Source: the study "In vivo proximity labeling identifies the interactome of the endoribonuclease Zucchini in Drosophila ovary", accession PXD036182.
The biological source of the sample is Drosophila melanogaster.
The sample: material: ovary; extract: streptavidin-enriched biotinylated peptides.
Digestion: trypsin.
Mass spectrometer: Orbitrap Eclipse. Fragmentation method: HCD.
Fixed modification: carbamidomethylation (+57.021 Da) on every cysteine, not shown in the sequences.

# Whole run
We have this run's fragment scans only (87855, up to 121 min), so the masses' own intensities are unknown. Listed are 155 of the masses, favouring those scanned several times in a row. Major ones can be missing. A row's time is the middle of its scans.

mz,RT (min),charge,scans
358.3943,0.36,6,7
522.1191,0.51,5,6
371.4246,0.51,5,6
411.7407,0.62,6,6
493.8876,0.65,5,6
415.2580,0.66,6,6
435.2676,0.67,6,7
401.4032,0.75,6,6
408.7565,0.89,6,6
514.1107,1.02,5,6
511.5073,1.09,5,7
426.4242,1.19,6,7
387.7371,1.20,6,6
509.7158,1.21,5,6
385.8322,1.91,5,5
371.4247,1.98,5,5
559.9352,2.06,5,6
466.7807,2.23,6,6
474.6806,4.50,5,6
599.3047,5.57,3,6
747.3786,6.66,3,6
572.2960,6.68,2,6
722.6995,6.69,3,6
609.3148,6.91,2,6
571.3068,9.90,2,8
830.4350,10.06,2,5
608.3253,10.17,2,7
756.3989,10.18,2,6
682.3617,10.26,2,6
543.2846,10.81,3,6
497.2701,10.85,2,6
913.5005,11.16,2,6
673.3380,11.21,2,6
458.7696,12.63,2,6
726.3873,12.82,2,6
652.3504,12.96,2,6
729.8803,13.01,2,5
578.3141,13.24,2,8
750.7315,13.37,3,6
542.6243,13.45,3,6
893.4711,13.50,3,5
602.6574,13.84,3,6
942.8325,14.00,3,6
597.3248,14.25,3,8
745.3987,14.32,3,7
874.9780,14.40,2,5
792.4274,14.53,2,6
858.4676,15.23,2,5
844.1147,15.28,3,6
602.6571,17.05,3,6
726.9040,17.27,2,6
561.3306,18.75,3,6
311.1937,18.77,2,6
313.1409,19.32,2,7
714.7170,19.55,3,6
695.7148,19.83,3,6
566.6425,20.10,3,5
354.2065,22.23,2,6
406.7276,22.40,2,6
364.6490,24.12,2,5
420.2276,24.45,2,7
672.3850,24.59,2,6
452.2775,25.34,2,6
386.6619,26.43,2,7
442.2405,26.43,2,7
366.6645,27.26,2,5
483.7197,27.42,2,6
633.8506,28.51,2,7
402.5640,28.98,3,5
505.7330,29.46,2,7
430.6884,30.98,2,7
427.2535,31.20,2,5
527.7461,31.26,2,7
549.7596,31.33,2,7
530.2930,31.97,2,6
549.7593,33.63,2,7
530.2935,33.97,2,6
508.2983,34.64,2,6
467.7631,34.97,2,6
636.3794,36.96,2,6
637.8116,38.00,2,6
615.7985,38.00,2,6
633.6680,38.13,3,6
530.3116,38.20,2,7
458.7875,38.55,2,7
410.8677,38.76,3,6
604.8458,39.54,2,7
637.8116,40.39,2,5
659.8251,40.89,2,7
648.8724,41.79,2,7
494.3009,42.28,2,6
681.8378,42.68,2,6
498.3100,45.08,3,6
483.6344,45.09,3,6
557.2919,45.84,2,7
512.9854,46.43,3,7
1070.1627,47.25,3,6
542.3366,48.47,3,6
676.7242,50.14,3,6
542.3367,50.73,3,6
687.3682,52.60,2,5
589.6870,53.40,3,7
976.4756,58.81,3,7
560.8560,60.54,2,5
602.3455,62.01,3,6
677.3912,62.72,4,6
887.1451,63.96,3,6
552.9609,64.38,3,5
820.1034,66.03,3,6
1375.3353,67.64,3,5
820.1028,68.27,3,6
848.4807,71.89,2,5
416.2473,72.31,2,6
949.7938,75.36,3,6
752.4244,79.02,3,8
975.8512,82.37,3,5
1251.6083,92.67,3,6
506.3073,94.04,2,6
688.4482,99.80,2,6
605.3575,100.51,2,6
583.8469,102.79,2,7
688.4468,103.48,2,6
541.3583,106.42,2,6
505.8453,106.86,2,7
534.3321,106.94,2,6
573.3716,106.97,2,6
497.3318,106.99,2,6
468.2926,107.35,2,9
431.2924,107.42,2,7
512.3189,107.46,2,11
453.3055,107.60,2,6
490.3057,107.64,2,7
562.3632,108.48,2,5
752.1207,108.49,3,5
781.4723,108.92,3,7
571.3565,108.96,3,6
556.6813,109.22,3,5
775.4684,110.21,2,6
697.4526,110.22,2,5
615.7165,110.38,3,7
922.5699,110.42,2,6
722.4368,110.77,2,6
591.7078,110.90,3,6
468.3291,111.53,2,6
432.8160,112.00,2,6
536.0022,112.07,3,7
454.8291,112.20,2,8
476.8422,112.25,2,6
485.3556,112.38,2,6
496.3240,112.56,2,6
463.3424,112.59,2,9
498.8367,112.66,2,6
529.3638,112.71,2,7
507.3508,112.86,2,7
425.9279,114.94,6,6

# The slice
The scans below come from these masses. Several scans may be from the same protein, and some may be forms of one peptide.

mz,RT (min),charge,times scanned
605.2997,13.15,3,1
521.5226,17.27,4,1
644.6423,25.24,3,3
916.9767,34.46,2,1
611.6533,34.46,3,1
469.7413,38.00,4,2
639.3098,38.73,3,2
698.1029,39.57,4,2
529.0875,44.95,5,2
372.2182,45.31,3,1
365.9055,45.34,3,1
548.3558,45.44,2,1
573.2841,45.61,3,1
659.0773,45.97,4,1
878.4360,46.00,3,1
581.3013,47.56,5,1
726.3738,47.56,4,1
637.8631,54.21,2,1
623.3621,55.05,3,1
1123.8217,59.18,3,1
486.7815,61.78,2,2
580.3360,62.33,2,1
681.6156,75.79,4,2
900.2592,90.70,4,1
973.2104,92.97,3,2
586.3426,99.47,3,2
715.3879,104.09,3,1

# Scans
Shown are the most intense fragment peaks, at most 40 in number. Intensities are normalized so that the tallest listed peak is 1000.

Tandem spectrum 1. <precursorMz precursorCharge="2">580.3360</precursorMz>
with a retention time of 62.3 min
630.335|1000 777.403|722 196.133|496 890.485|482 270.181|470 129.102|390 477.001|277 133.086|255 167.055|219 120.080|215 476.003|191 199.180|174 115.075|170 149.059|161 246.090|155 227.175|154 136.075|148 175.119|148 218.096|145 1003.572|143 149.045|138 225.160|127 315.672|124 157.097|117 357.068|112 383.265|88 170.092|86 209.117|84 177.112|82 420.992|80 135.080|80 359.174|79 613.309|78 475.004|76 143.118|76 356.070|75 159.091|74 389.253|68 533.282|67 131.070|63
Candidate peptides:
1) GVILFPWTAR - 99%
Marked peaks:
120.08: immonium F
129.10: a2
157.10: b2
159.09: immonium W
175.12: y1
199.18: internal-IL-CO
227.18: internal-IL
270.18: b3
315.67: y5++
383.27: b4
533.28: y4
613.31: y5-NH3
630.34: y5
777.40: y6
890.49: y7
1003.57: y8

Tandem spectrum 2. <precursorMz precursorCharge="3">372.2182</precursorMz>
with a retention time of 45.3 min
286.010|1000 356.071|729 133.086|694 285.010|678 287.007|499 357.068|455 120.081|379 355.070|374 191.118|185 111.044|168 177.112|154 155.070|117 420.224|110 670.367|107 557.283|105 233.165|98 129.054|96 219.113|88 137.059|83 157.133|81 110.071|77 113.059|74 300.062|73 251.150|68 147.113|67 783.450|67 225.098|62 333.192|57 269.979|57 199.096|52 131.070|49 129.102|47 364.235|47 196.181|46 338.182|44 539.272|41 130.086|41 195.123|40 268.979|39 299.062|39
Candidate peptides:
1) LAFLLHSWK - 99%
Marked peaks:
110.07: immonium H
120.08: immonium F
129.10: y1-H2O
130.09: y1-NH3
147.11: y1
157.13: a2
333.19: y2
420.22: y3
539.27: y4-H2O
557.28: y4
670.37: y5
783.45: y6

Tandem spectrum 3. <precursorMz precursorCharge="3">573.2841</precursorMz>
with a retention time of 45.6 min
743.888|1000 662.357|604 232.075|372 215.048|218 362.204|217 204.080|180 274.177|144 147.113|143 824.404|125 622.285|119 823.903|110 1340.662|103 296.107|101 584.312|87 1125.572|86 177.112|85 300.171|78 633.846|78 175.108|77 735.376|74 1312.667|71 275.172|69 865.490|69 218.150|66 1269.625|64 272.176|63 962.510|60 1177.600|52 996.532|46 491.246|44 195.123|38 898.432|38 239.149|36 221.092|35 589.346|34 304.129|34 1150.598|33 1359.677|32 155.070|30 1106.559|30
Candidate peptides:
1) ACYGVLRYIMESGAK - 99%
Marked peaks:
147.11: y1
204.08: a2
218.15: y2
221.09: internal-YG
232.08: b2
275.17: y3
362.20: y4
491.25: y5
584.31: y10++
622.29: y6
633.85: y11++
662.36: y12++
735.38: y7
743.89: y13++
823.90: y14++
824.40: y14++ M+1
898.43: y8
1150.60: y10-NH3

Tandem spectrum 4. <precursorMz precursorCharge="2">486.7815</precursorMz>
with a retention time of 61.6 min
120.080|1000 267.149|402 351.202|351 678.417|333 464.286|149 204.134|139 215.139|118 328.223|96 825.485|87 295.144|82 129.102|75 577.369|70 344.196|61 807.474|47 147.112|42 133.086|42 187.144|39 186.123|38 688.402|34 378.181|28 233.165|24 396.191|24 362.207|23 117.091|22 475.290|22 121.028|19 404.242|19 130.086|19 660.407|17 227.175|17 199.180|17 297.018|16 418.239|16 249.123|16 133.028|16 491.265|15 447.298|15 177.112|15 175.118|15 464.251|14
Candidate peptides:
1) FFTLIFGK - 99%
Marked peaks:
120.08: immonium F
129.10: y1-H2O
130.09: y1-NH3
147.11: y1
186.12: y2-H2O
187.14: internal-TL-CO
199.18: internal-LI-CO
204.13: y2
215.14: internal-TL
227.18: internal-LI
249.12: internal-FT
267.15: a2
295.14: b2
328.22: internal-TLI
344.20: internal-FTL-H2O
351.20: y3
362.21: internal-FTL
378.18: b3-H2O
396.19: b3
404.24: y7-H2O++
464.29: y4
475.29: internal-FTLI
491.27: b4-H2O
577.37: y5
660.41: y6-H2O
678.42: y6
807.47: y7-H2O
825.49: y7

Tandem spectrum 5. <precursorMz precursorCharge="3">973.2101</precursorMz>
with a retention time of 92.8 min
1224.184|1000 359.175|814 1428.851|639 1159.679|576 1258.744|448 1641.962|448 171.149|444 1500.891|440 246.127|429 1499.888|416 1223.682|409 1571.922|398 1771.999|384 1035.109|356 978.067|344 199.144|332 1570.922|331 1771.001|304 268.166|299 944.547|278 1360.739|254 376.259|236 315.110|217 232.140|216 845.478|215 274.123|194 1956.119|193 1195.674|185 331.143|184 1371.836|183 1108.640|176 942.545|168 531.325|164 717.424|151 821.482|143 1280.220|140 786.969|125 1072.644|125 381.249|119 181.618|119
Candidate peptides:
1) VVCLGSSFIALEAAAGLVSKVQSVTVVGR - 99%
Marked peaks:
171.15: a2
199.14: b2
232.14: y2
246.13: internal-CL-CO
274.12: internal-CL
331.14: internal-CLG
359.18: b3
531.33: y5
717.42: y7
821.48: y17++
845.48: y8
942.55: y19++
944.55: y9
978.07: y20++
1072.64: y10
1159.68: y11
1223.68: y25++
1224.18: y25++ M+1
1258.74: y12
1280.22: y26++
1371.84: y13
1428.85: y14
1499.89: y15
1500.89: y15 M+1
1570.92: y16
1571.92: y16 M+1
1641.96: y17
1771.00: y18
1772.00: y18 M+1

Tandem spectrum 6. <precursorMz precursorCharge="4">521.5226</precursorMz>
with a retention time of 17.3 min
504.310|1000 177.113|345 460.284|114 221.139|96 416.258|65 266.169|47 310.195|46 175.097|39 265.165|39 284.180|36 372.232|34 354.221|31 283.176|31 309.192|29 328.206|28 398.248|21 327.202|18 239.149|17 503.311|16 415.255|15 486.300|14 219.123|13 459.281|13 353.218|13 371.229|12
Candidate peptides:
1) YIMESGAKGCEVVVSGKLR - 60%
2) something else - 40%
Marked peaks:
371.23: y7-NH3++

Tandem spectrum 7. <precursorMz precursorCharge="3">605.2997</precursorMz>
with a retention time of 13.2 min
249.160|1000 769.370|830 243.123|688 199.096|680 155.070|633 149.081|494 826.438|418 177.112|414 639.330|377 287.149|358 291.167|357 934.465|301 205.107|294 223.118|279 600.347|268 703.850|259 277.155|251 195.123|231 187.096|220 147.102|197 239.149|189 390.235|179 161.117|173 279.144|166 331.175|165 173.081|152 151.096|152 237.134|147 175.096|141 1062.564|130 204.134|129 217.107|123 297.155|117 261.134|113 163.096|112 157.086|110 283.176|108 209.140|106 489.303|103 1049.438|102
Candidate peptides:
1) YIMESGAKGCEVVVSGK - 99%
Marked peaks:
204.13: y2
249.16: a2
277.16: b2
291.17: y3
390.24: y4
489.30: y5
639.33: y13++
703.85: y14++
769.37: y15++
934.47: y9
1062.56: y10

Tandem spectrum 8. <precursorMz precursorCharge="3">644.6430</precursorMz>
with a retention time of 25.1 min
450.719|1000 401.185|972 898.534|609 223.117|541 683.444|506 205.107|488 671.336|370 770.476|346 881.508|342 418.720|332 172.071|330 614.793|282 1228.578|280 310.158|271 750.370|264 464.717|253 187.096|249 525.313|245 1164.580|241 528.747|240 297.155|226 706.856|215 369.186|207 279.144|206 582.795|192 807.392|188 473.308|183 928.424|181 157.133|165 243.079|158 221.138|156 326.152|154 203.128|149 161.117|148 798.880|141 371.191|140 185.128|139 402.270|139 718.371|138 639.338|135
Candidate peptides:
1) GNFNSALSDK[+226.0776]M[+15.9949]HQLK - 50%
2) GNFNSALSDKM[+15.9949]HQLK[+226.0776] - 40%
The peaks do not settle the modification site.
Marked peaks (best match):
172.07: b2
525.31: y4
582.80: y8-CH4SO++
614.79: y8++
639.34: y9-CH4SO++
671.34: y9++
706.86: y10++
718.37: y11-CH4SO++
750.37: y11++
798.88: y12-NH3++
807.39: y12++
1164.58: y8-CH4SO
1228.58: y8

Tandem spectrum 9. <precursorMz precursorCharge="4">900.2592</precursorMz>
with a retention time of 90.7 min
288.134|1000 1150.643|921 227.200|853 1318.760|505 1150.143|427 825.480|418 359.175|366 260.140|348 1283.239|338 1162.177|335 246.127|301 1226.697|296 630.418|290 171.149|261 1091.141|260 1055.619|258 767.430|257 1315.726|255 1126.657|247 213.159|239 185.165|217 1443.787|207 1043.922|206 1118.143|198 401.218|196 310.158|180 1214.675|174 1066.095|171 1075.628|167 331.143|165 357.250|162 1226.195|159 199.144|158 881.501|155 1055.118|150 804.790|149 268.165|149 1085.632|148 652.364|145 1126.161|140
Candidate peptides:
1) VVCLGSSFIALEAAAGLVSKVQSVTVVGRENVPLK - 60%
2) something else - 40%
Marked peaks:
171.15: a2
199.14: b2
357.25: y3
359.18: b3
1055.12: y20++
1055.62: y20++ M+1
1126.16: y22++
1126.66: y22++ M+1
1226.20: y24++
1226.70: y24++ M+1

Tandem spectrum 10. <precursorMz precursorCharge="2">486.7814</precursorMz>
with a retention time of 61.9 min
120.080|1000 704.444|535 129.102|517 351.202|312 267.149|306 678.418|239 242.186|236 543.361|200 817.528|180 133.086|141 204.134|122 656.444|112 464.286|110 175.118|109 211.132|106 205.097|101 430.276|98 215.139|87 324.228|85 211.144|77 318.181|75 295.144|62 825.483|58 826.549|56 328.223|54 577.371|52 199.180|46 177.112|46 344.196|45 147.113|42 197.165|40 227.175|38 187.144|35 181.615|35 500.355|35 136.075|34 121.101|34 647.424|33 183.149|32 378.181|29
Same precursor as scan 4 and at about the same time. Recurring here: that scan's b2, y1, y2, y3, y4, y5, y6 and y7.
Candidate peptides:
1) FFTLIFGK - 99%
Marked peaks:
120.08: immonium F
129.10: y1-H2O
147.11: y1
187.14: internal-TL-CO
199.18: internal-LI-CO
204.13: y2
205.10: internal-FG
215.14: internal-TL
227.18: internal-LI
267.15: a2
295.14: b2
318.18: internal-IFG
328.22: internal-TLI
351.20: y3
378.18: b3-H2O
464.29: y4
577.37: y5
678.42: y6
825.48: y7

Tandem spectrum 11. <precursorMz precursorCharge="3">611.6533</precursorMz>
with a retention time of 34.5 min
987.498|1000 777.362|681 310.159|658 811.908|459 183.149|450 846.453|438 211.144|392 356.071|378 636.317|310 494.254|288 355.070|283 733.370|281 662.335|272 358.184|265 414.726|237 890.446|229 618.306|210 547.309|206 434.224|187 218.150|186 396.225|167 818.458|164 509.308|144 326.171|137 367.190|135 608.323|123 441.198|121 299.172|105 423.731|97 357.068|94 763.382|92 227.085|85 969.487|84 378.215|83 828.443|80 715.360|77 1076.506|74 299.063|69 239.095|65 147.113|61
Candidate peptides:
1) IPPPSK[+226.0776]PLDDLSEAK - 90%
Marked peaks:
147.11: y1
183.15: a2
211.14: b2
218.15: y2
326.17: internal-PLD
414.73: b6-H2O++
423.73: b6++
434.22: y4
441.20: internal-PLDD
494.25: y9++
547.31: y5
636.32: internal-PPSK[+226.0776]
662.34: y6
733.37: internal-PPPSK[+226.0776]
763.38: y12++
777.36: y7
811.91: y13++
818.46: a6
828.44: b6-H2O
846.45: b6
890.45: y8
969.49: y9-H2O
987.50: y9

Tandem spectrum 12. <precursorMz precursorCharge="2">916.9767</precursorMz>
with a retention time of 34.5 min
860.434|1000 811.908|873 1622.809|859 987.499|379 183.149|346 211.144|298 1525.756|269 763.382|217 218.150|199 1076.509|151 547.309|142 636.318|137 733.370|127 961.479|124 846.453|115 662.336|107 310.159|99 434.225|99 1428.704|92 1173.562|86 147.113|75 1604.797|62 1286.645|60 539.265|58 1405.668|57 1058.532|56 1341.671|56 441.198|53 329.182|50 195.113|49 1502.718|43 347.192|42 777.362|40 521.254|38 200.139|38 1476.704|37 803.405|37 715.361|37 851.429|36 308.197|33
The same neutral mass as scan 11, in a different charge state and at about the same time. Shared peaks include scan 11's y2, y4, y5, y6, y7, y9, y12++ and y13++.
Candidate peptides:
1) IPPPSK[+226.0776]PLDDLSEAK - 90%
Marked peaks:
147.11: y1
183.15: a2
195.11: internal-PP
200.14: y2-H2O
211.14: b2
218.15: y2
308.20: b3
329.18: y3-H2O
347.19: y3
434.23: y4
441.20: internal-PLDD
521.25: internal-PSK[+226.0776]-H2O
539.27: internal-PSK[+226.0776]
547.31: y5
636.32: internal-PPSK[+226.0776]
662.34: y6
733.37: internal-PPPSK[+226.0776]
763.38: y12++
777.36: y7
811.91: y13++
846.45: b6
851.43: y14-H2O++
860.43: y14++
987.50: y9
1286.65: b10
1341.67: y10
1428.70: y11
1525.76: y12
1604.80: y13-H2O
1622.81: y13

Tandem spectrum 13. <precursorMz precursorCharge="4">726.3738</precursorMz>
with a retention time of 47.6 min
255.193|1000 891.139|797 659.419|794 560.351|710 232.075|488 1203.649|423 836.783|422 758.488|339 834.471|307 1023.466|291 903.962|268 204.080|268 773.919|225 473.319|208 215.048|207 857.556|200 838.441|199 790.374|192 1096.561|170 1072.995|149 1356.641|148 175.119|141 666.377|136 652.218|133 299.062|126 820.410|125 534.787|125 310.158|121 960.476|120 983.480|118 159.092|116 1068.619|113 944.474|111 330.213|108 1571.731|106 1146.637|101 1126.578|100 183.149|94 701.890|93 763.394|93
Candidate peptides:
1) ACYGVLRYIMESGAKGCEVVVSGKLR - 99%
Marked peaks:
175.12: y1
204.08: a2
232.08: b2
330.21: y6++
473.32: y4
560.35: y5
659.42: y6
666.38: y12++
701.89: y13++
758.49: y7
773.92: y15++
820.41: b7
836.78: y23+++
838.44: y16++
857.56: y8
891.14: y24+++
903.96: y17++
944.47: y25+++
983.48: b8
1023.47: b18++
1073.00: b19++
1096.56: b9
1146.64: y10
1203.65: y11
1356.64: b11
1571.73: b14

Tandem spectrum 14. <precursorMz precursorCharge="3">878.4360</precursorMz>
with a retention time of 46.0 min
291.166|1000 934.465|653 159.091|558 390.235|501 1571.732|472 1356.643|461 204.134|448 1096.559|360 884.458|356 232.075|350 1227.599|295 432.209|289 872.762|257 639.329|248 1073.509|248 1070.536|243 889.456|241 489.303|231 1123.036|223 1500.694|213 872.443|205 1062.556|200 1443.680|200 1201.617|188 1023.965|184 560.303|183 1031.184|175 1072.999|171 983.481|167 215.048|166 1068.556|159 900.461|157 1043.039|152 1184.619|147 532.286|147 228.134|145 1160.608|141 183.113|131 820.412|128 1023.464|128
Compared with scan 13, the neutral mass is about 269.18 Da lighter. The peaks in common include that scan's b2, b7, b8, b9, b11, b14, b18++ and b19++. Shifted by that mass: scan 13's y4 to 204.13 (y2 here), y5 to 291.17 (y3 here), y6 to 390.24 (y4 here), y7 to 489.30 (y5 here), y11 to 934.47 (y9 here).
Candidate peptides:
1) ACYGVLRYIMESGAKGCEVVVSGK - 99%
Marked peaks:
204.13: y2
232.08: b2
291.17: y3
390.24: y4
489.30: y5
639.33: y13++
820.41: b7
872.76: precursor-NH3+++
934.47: y9
983.48: b8
1023.46: b18++
1023.97: b18++ M+1
1062.56: y10
1073.00: b19++
1073.51: b19++ M+1
1096.56: b9
1201.62: y22++
1227.60: b10
1356.64: b11
1443.68: b12
1500.69: b13
1571.73: b14

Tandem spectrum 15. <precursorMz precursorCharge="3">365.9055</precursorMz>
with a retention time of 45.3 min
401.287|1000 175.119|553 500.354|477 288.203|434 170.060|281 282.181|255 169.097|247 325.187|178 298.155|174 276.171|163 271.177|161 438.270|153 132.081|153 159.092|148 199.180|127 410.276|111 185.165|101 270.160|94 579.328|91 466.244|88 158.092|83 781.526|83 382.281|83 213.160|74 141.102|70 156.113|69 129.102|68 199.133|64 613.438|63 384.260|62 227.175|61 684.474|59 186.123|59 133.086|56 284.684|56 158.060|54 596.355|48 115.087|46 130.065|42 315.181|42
Candidate peptides:
1) WKPALVLLR - 99%
Marked peaks:
141.10: internal-PA-CO
158.09: b2++
159.09: immonium W
169.10: internal-PA
175.12: y1
185.17: internal-LV-CO
199.18: internal-LL-CO
213.16: internal-LV
227.18: internal-LL
271.18: y2-NH3
282.18: internal-PAL
288.20: y2
298.16: b2-NH3
315.18: b2
384.26: y3-NH3
401.29: y3
410.28: internal-KPAL
466.24: b4-NH3
500.35: y4
579.33: b5-NH3
596.36: b5
613.44: y5
684.47: y6
781.53: y7

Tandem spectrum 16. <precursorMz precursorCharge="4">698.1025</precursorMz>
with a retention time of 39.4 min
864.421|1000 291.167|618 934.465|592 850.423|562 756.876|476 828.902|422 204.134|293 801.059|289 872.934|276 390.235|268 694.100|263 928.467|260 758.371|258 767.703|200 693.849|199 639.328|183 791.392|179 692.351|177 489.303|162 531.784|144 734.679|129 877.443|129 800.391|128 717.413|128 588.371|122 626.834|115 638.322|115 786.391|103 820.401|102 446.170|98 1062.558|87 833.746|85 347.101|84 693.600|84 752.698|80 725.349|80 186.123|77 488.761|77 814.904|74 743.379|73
Compared with scan 14, the neutral mass is about 156.09 Da heavier. The peaks in common include that scan's y2, y3, y4, y5, y9, y10 and y13++.
Candidate peptides:
1) RACYGVLRYIMESGAKGCEVVVSGK - 99%
Marked peaks:
186.12: y2-H2O
204.13: y2
291.17: y3
347.10: internal-GCE
390.24: y4
446.17: internal-GCEV
488.76: b8++
489.30: y5
531.78: y10++
588.37: y6
626.83: b10++
638.32: b17+++
639.33: y13++
692.35: b11++
693.60: precursor-H2O++++
693.85: precursor-NH3++++
694.10: precursor-NH3++++ M+1
717.41: y7
734.68: b19+++
756.88: b12++
767.70: b20+++
791.39: b13-H2O++
800.39: b13++
828.90: b14++
833.75: b22+++
864.42: b15++
877.44: y8
928.47: b16++
934.47: y9
1062.56: y10

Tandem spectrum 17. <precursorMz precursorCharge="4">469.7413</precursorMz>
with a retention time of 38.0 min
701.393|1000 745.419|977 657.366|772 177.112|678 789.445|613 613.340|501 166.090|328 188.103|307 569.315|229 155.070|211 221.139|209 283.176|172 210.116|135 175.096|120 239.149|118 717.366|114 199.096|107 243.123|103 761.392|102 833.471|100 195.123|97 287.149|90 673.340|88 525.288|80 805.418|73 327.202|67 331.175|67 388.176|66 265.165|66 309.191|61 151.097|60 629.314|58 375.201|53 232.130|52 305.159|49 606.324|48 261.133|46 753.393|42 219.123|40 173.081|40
Candidate peptides: unknown

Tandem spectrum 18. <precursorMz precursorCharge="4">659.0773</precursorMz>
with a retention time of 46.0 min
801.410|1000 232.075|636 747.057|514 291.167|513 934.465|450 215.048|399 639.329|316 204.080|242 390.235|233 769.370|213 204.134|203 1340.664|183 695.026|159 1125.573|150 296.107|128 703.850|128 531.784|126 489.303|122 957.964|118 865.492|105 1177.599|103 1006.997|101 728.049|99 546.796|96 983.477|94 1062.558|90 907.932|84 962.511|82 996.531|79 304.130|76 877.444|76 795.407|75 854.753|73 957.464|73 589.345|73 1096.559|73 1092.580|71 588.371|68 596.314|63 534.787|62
The same neutral mass as scan 14, at another charge and at about the same time. Recurring here: that scan's b9, y2, y3, y4, y5, y9, y10 and y13++.
Candidate peptides:
1) ACYGVLRYIMESGAKGCEVVVSGK - 99%
Marked peaks:
204.08: a2
204.13: y2
232.08: b2
291.17: y3
390.24: y4
489.30: y5
531.78: y10++
588.37: y6
639.33: y13++
695.03: y19+++
703.85: y14++
728.05: y20+++
747.06: y21+++
769.37: y15++
801.41: y22+++
854.75: y23+++
877.44: y8
934.47: y9
983.48: b8
1062.56: y10
1096.56: b9

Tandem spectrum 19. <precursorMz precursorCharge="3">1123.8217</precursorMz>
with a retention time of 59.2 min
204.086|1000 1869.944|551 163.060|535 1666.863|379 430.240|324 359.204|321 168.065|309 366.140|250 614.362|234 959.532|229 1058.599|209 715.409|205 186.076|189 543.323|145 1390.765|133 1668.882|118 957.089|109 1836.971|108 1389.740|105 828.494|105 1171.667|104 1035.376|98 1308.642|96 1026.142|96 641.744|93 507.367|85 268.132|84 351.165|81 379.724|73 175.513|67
Candidate peptides:
1) N[+1702.5813]YSMIVMLTALAPSR - 90%
Marked peaks:
168.07: HexNAc-2H2O
186.08: HexNAc-H2O
204.09: HexNAc
359.20: y3
366.14: HexHexNAc
430.24: y4
543.32: y5
614.36: y6
715.41: y7
828.49: y8
959.53: y9
1058.60: y10
1389.74: y13
1666.86: Y0
1869.94: Y1

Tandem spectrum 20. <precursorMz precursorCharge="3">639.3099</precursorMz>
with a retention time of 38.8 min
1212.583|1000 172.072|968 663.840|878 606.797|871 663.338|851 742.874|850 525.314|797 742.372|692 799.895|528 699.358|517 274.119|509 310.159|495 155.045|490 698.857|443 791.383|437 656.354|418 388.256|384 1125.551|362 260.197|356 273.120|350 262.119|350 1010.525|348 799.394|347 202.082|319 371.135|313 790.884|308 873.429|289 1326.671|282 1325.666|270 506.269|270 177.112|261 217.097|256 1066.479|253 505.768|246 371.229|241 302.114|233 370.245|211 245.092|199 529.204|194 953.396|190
Candidate peptides:
1) GNFNSALSDK[+226.0776]MHQLK - 90%
Marked peaks:
155.05: b2-NH3
172.07: b2
202.08: internal-NS
260.20: y2
262.12: internal-NF
273.12: internal-NSA
302.11: b3-NH3
370.25: y3-H2O
371.23: y3-NH3
388.26: y3
505.77: y6++
506.27: y6++ M+1
525.31: y4
606.80: y8++
656.35: y5
663.34: y9++
663.84: y9++ M+1
698.86: y10++
699.36: y10++ M+1
742.37: y11++
742.87: y11++ M+1
790.88: y12-NH3++
791.38: y12-NH3++ M+1
799.39: y12++
799.90: y12++ M+1
1010.53: y6
1125.55: y7
1212.58: y8
1325.67: y9
1326.67: y9 M+1

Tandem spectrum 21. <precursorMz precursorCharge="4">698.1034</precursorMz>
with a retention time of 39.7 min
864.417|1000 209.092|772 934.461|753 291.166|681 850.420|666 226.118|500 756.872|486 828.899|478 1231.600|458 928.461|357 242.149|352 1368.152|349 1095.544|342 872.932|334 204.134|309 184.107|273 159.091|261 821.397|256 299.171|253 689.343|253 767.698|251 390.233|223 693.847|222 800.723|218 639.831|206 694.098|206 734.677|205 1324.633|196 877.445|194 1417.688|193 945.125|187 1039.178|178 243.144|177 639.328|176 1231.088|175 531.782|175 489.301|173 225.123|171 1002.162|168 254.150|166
The same precursor as scan 16 and at about the same time. The peaks in common include scan 16's y2, y3, y4, y5, y8, y9, y10++ and y13++.
Candidate peptides:
1) RACYGVLRYIMESGAKGCEVVVSGK - 90%
Marked peaks:
204.13: y2
291.17: y3
390.23: y4
489.30: y5
531.78: y10++
639.33: y13++
639.83: y13++ M+1
693.85: precursor-NH3++++
694.10: precursor-NH3++++ M+1
734.68: b19+++
756.87: b12++
767.70: b20+++
800.72: b21+++
828.90: b14++
864.42: b15++
877.45: y8
928.46: b16++
934.46: y9

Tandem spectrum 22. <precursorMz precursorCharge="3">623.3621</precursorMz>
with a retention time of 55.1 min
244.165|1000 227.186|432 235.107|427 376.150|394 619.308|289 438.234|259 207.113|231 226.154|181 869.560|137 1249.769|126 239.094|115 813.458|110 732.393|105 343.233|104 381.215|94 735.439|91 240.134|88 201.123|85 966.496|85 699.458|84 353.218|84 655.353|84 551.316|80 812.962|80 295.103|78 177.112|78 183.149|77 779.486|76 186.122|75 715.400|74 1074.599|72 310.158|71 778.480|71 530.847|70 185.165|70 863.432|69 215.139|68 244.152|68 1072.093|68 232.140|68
Candidate peptides:
1) [-17.0265]-QGVLGIKVKVMLPYDPK - 99%
Marked peaks:
226.15: y2-H2O
240.13: a3
244.17: y2
310.16: y5++
353.22: a4
376.15: internal-PYD
381.22: b4
438.23: b5
551.32: b6
619.31: y5
732.39: y6
778.48: b8
812.96: b15++
813.46: b15++ M+1
863.43: y7
1249.77: b12

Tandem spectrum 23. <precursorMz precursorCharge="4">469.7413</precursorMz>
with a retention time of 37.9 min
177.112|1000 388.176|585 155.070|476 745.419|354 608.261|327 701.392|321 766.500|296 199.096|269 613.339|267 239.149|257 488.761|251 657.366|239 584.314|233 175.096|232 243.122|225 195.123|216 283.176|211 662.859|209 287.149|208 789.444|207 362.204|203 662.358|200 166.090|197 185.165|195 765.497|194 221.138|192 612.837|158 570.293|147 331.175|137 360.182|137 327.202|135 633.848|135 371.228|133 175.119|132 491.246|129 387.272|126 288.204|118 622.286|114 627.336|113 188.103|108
Candidate peptides:
1) RACYGVLRYIMESGAK picked at isotope +2 - 99%
Marked peaks:
360.18: a3
362.20: y4
388.18: b3
488.76: b8++
491.25: y5
570.29: b9++
584.31: y10++
608.26: b5
622.29: y6
633.85: y11++
662.36: y12++
662.86: y12++ M+1

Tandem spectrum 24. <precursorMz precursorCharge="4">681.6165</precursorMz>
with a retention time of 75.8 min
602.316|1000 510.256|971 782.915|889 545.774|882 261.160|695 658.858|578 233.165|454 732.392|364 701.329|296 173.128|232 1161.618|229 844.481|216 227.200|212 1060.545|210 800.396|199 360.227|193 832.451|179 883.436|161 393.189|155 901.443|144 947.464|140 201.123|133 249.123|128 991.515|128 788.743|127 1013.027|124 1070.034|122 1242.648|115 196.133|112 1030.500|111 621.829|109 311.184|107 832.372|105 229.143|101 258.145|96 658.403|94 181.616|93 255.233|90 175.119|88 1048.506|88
Candidate peptides:
1) IFVPKDSCLVTFLLAGISCPRSSR - 90%
Marked peaks:
173.13: internal-VT-CO
175.12: y1
201.12: internal-VT
233.17: a2
249.12: internal-TF
258.15: internal-GIS
261.16: b2
360.23: b3
510.26: y9++
545.77: y10++
602.32: y11++
621.83: b11-H2O++
658.86: y12++
701.33: internal-PKDSCL
732.39: y13++
782.92: y14++
788.74: y21+++
832.37: y7-NH3
832.45: y15++
947.46: b8
1060.55: b9
1070.03: y19++
1242.65: b11-H2O

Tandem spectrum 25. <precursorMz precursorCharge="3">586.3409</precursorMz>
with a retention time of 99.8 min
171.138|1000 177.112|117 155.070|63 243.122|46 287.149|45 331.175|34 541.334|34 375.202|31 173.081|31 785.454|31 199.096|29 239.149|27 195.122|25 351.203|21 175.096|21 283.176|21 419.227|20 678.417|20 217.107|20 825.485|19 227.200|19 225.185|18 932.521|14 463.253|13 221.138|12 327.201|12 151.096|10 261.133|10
Relative to scan 4, this peptide measures about 784.45 Da heavier. Recurring here: scan 4's y3, y6 and y7.
Candidate peptides:
1) KLEAVPFFFTLIFGK - 90%
Marked peaks:
177.11: b3-H2O++
351.20: y3
541.33: b5
678.42: y6
785.45: b7
825.49: y7
932.52: b8

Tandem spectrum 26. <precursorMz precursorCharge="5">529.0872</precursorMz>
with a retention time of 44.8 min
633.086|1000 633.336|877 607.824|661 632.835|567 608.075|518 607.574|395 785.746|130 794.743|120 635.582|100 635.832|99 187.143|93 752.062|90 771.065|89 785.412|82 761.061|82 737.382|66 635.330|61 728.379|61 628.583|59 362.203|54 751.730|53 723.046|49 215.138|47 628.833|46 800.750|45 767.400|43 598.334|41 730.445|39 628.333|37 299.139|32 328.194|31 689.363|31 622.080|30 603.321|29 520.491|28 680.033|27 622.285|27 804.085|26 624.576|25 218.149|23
Compared with scan 3, the neutral mass is about 923.57 Da heavier. Recurring here: scan 3's y2, y4 and y6.
Candidate peptides:
1) LTGGLAVRRACYGVLRYIMESGAK - 60%
2) something else - 40%
Marked peaks:
187.14: a2
215.14: b2
218.15: y2
362.20: y4
622.29: y6

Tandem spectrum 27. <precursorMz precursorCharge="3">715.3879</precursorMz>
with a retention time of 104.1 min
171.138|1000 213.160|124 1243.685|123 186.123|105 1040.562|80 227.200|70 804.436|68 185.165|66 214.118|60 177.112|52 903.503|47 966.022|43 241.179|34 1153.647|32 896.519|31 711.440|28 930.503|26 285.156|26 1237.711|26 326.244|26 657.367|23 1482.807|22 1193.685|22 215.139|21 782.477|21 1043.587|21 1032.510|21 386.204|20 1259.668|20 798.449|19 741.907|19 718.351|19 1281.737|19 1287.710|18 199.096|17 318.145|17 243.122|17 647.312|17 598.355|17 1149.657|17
Candidate peptides:
1) NVATYITDLLHVFGAISGPR - 99%
Marked peaks:
186.12: a2
214.12: b2
285.16: b3
386.20: b4
657.37: y7
741.91: y14++
798.45: y15++
804.44: y8
903.50: y9
930.50: y17++
966.02: y18++
1040.56: y10
1153.65: y11
1482.81: y14

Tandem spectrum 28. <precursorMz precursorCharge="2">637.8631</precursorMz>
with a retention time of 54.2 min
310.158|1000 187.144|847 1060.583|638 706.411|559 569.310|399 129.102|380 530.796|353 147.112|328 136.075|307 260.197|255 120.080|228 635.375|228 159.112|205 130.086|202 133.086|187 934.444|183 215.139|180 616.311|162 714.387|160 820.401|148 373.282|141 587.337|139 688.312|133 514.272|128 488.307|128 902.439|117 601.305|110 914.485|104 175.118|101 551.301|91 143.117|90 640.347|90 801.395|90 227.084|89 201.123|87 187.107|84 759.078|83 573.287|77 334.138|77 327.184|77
Candidate peptides:
1) TLK[+226.0776]AFDILK - 90%
Marked peaks:
120.08: immonium F
129.10: y1-H2O
130.09: y1-NH3
147.11: y1
187.14: a2
215.14: b2
260.20: y2
334.14: internal-AFD
373.28: y3
488.31: y4
530.80: y7++
551.30: b3-H2O
569.31: b3
573.29: internal-K[+226.0776]AF
587.34: y8++
635.38: y5
640.35: b4
688.31: internal-K[+226.0776]AFD
706.41: y6
902.44: b6
1060.58: y7

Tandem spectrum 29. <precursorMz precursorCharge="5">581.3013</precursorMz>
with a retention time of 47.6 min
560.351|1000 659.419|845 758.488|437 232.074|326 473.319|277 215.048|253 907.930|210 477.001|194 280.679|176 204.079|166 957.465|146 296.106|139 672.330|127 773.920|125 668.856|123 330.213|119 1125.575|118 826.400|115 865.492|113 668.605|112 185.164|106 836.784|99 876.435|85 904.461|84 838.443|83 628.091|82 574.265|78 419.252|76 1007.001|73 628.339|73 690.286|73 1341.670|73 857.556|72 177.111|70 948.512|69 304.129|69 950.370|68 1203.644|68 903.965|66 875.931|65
The same neutral mass as scan 13, in a different charge state and at about the same time. Shared peaks include scan 13's y6++, y7, y8, y11, y15++, y16++, y17++ and y23+++.
Candidate peptides:
1) ACYGVLRYIMESGAKGCEVVVSGKLR - 90%
Marked peaks:
204.08: a2
232.07: b2
280.68: y5++
330.21: y6++
473.32: y4
560.35: y5
659.42: y6
758.49: y7
773.92: y15++
836.78: y23+++
838.44: y16++
857.56: y8
903.97: y17++
904.46: y17++ M+1
1203.64: y11

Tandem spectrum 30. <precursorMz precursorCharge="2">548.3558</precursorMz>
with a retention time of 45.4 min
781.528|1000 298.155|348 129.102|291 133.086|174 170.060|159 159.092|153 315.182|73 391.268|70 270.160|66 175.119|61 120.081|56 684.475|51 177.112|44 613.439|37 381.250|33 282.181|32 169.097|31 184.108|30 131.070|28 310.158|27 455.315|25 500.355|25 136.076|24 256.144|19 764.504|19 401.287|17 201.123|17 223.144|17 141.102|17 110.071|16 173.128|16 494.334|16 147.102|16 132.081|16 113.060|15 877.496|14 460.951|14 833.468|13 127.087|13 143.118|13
Same neutral mass as scan 15, in a different charge state and at about the same time. Shared peaks include scan 15's b2, y1, y3, y4, y5, y6 and y7.
Candidate peptides:
1) WKPALVLLR - 99%
Marked peaks:
141.10: internal-PA-CO
159.09: immonium W
169.10: internal-PA
175.12: y1
282.18: internal-PAL
298.16: b2-NH3
315.18: b2
381.25: internal-PALV
391.27: y7++
401.29: y3
455.32: y8++
494.33: internal-PALVL
500.36: y4
613.44: y5
684.48: y6
764.50: y7-NH3
781.53: y7

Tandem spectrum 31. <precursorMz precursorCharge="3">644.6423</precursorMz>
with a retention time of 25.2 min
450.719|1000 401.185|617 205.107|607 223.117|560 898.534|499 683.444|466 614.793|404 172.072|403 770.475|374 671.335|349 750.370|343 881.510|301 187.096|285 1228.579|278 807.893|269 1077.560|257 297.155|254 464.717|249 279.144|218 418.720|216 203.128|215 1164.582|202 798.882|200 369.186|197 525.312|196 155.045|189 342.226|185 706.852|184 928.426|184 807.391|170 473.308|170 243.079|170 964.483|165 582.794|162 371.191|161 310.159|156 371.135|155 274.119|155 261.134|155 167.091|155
Compared with scan 20, the neutral mass is about 16.00 Da heavier. The peaks in common include that scan's b2 and y4. Shifted by that mass, divided by the ion's charge: scan 20's y8 to 1228.58, y8++ to 614.79, y9++ to 671.34, y10++ to 706.85, y11++ to 750.37.
Candidate peptides:
1) GNFNSALSDK[+226.0776]M[+15.9949]HQLK - 55%
2) GNFNSALSDKM[+15.9949]HQLK[+226.0776] - 30%
The peaks do not settle the modification site.
Marked peaks (best match):
155.05: b2-NH3
172.07: b2
525.31: y4
582.79: y8-CH4SO++
614.79: y8++
671.34: y9++
706.85: y10++
750.37: y11++
798.88: y12-NH3++
807.39: y12++
807.89: y12++ M+1
1164.58: y8-CH4SO
1228.58: y8

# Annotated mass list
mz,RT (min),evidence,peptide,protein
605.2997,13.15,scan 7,YIMESGAKGCEVVVSGK,RpS3
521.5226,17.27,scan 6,YIMESGAKGCEVVVSGKLR (uncertain),"RpS3, if the peptide is right"
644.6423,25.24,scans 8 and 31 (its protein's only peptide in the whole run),GNFNSALSDK[+226.0776]M[+15.9949]HQLK (site uncertain),Edc3 (rests on one peptide)
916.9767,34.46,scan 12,IPPPSK[+226.0776]PLDDLSEAK,RpS3
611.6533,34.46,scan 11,IPPPSK[+226.0776]PLDDLSEAK,RpS3
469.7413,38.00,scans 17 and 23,RACYGVLRYIMESGAK picked at isotope +2,RpS3
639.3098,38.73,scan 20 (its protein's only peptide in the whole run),GNFNSALSDK[+226.0776]MHQLK,Edc3 (rests on one peptide)
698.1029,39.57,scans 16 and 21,RACYGVLRYIMESGAKGCEVVVSGK,RpS3
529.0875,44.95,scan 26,LTGGLAVRRACYGVLRYIMESGAK (uncertain),"RpS3, if the peptide is right"
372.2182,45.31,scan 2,LAFLLHSWK,CysRS
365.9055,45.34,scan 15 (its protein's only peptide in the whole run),WKPALVLLR,Arpc1 (rests on one peptide)
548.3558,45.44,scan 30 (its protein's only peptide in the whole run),WKPALVLLR,Arpc1 (rests on one peptide)
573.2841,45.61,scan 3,ACYGVLRYIMESGAK,RpS3
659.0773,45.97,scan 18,ACYGVLRYIMESGAKGCEVVVSGK,RpS3
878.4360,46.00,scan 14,ACYGVLRYIMESGAKGCEVVVSGK,RpS3
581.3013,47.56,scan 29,ACYGVLRYIMESGAKGCEVVVSGKLR,RpS3
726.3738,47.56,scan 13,ACYGVLRYIMESGAKGCEVVVSGKLR,RpS3
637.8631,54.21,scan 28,TLK[+226.0776]AFDILK,CysRS
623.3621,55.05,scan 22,[-17.0265]-QGVLGIKVKVMLPYDPK,RpS3
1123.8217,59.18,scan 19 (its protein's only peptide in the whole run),N[+1702.5813]YSMIVMLTALAPSR,Ostgamma (rests on one peptide)
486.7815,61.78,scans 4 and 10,FFTLIFGK,EG:22E5.5
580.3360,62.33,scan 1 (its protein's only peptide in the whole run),GVILFPWTAR,POLDIP2 (rests on one peptide)
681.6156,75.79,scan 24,IFVPKDSCLVTFLLAGISCPRSSR,-
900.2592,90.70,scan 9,VVCLGSSFIALEAAAGLVSKVQSVTVVGRENVPLK (uncertain),"EG:22E5.5, if the peptide is right"
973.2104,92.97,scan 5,VVCLGSSFIALEAAAGLVSKVQSVTVVGR,EG:22E5.5
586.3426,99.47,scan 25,KLEAVPFFFTLIFGK,EG:22E5.5
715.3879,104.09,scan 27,NVATYITDLLHVFGAISGPR,CysRS

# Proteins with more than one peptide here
- Scans 2, 27 and 28: 3 peptides of Cysteine--tRNA ligase, cytoplasmic (CysRS, Q7KN90). These scans cover residues 423-431, 537-556 and 600-608 of its 741 residues.
- Scans 3, 7, 11, 12, 13, 14, 16, 18, 21, 22, 23 and 29: 8 peptides of Small ribosomal subunit protein uS3 (RpS3, Q06559). These scans cover residues 119-145, 181-197 and 230-244 of its 246 residues. Scans 6 and 26 may belong here too.
- Scans 4, 5, 10 and 25: 3 peptides of EG:22E5.5 protein (EG:22E5.5, Q7K7B5). These scans cover residues 393-421 and 565-579 of its 665 residues. Scan 9 may belong here too.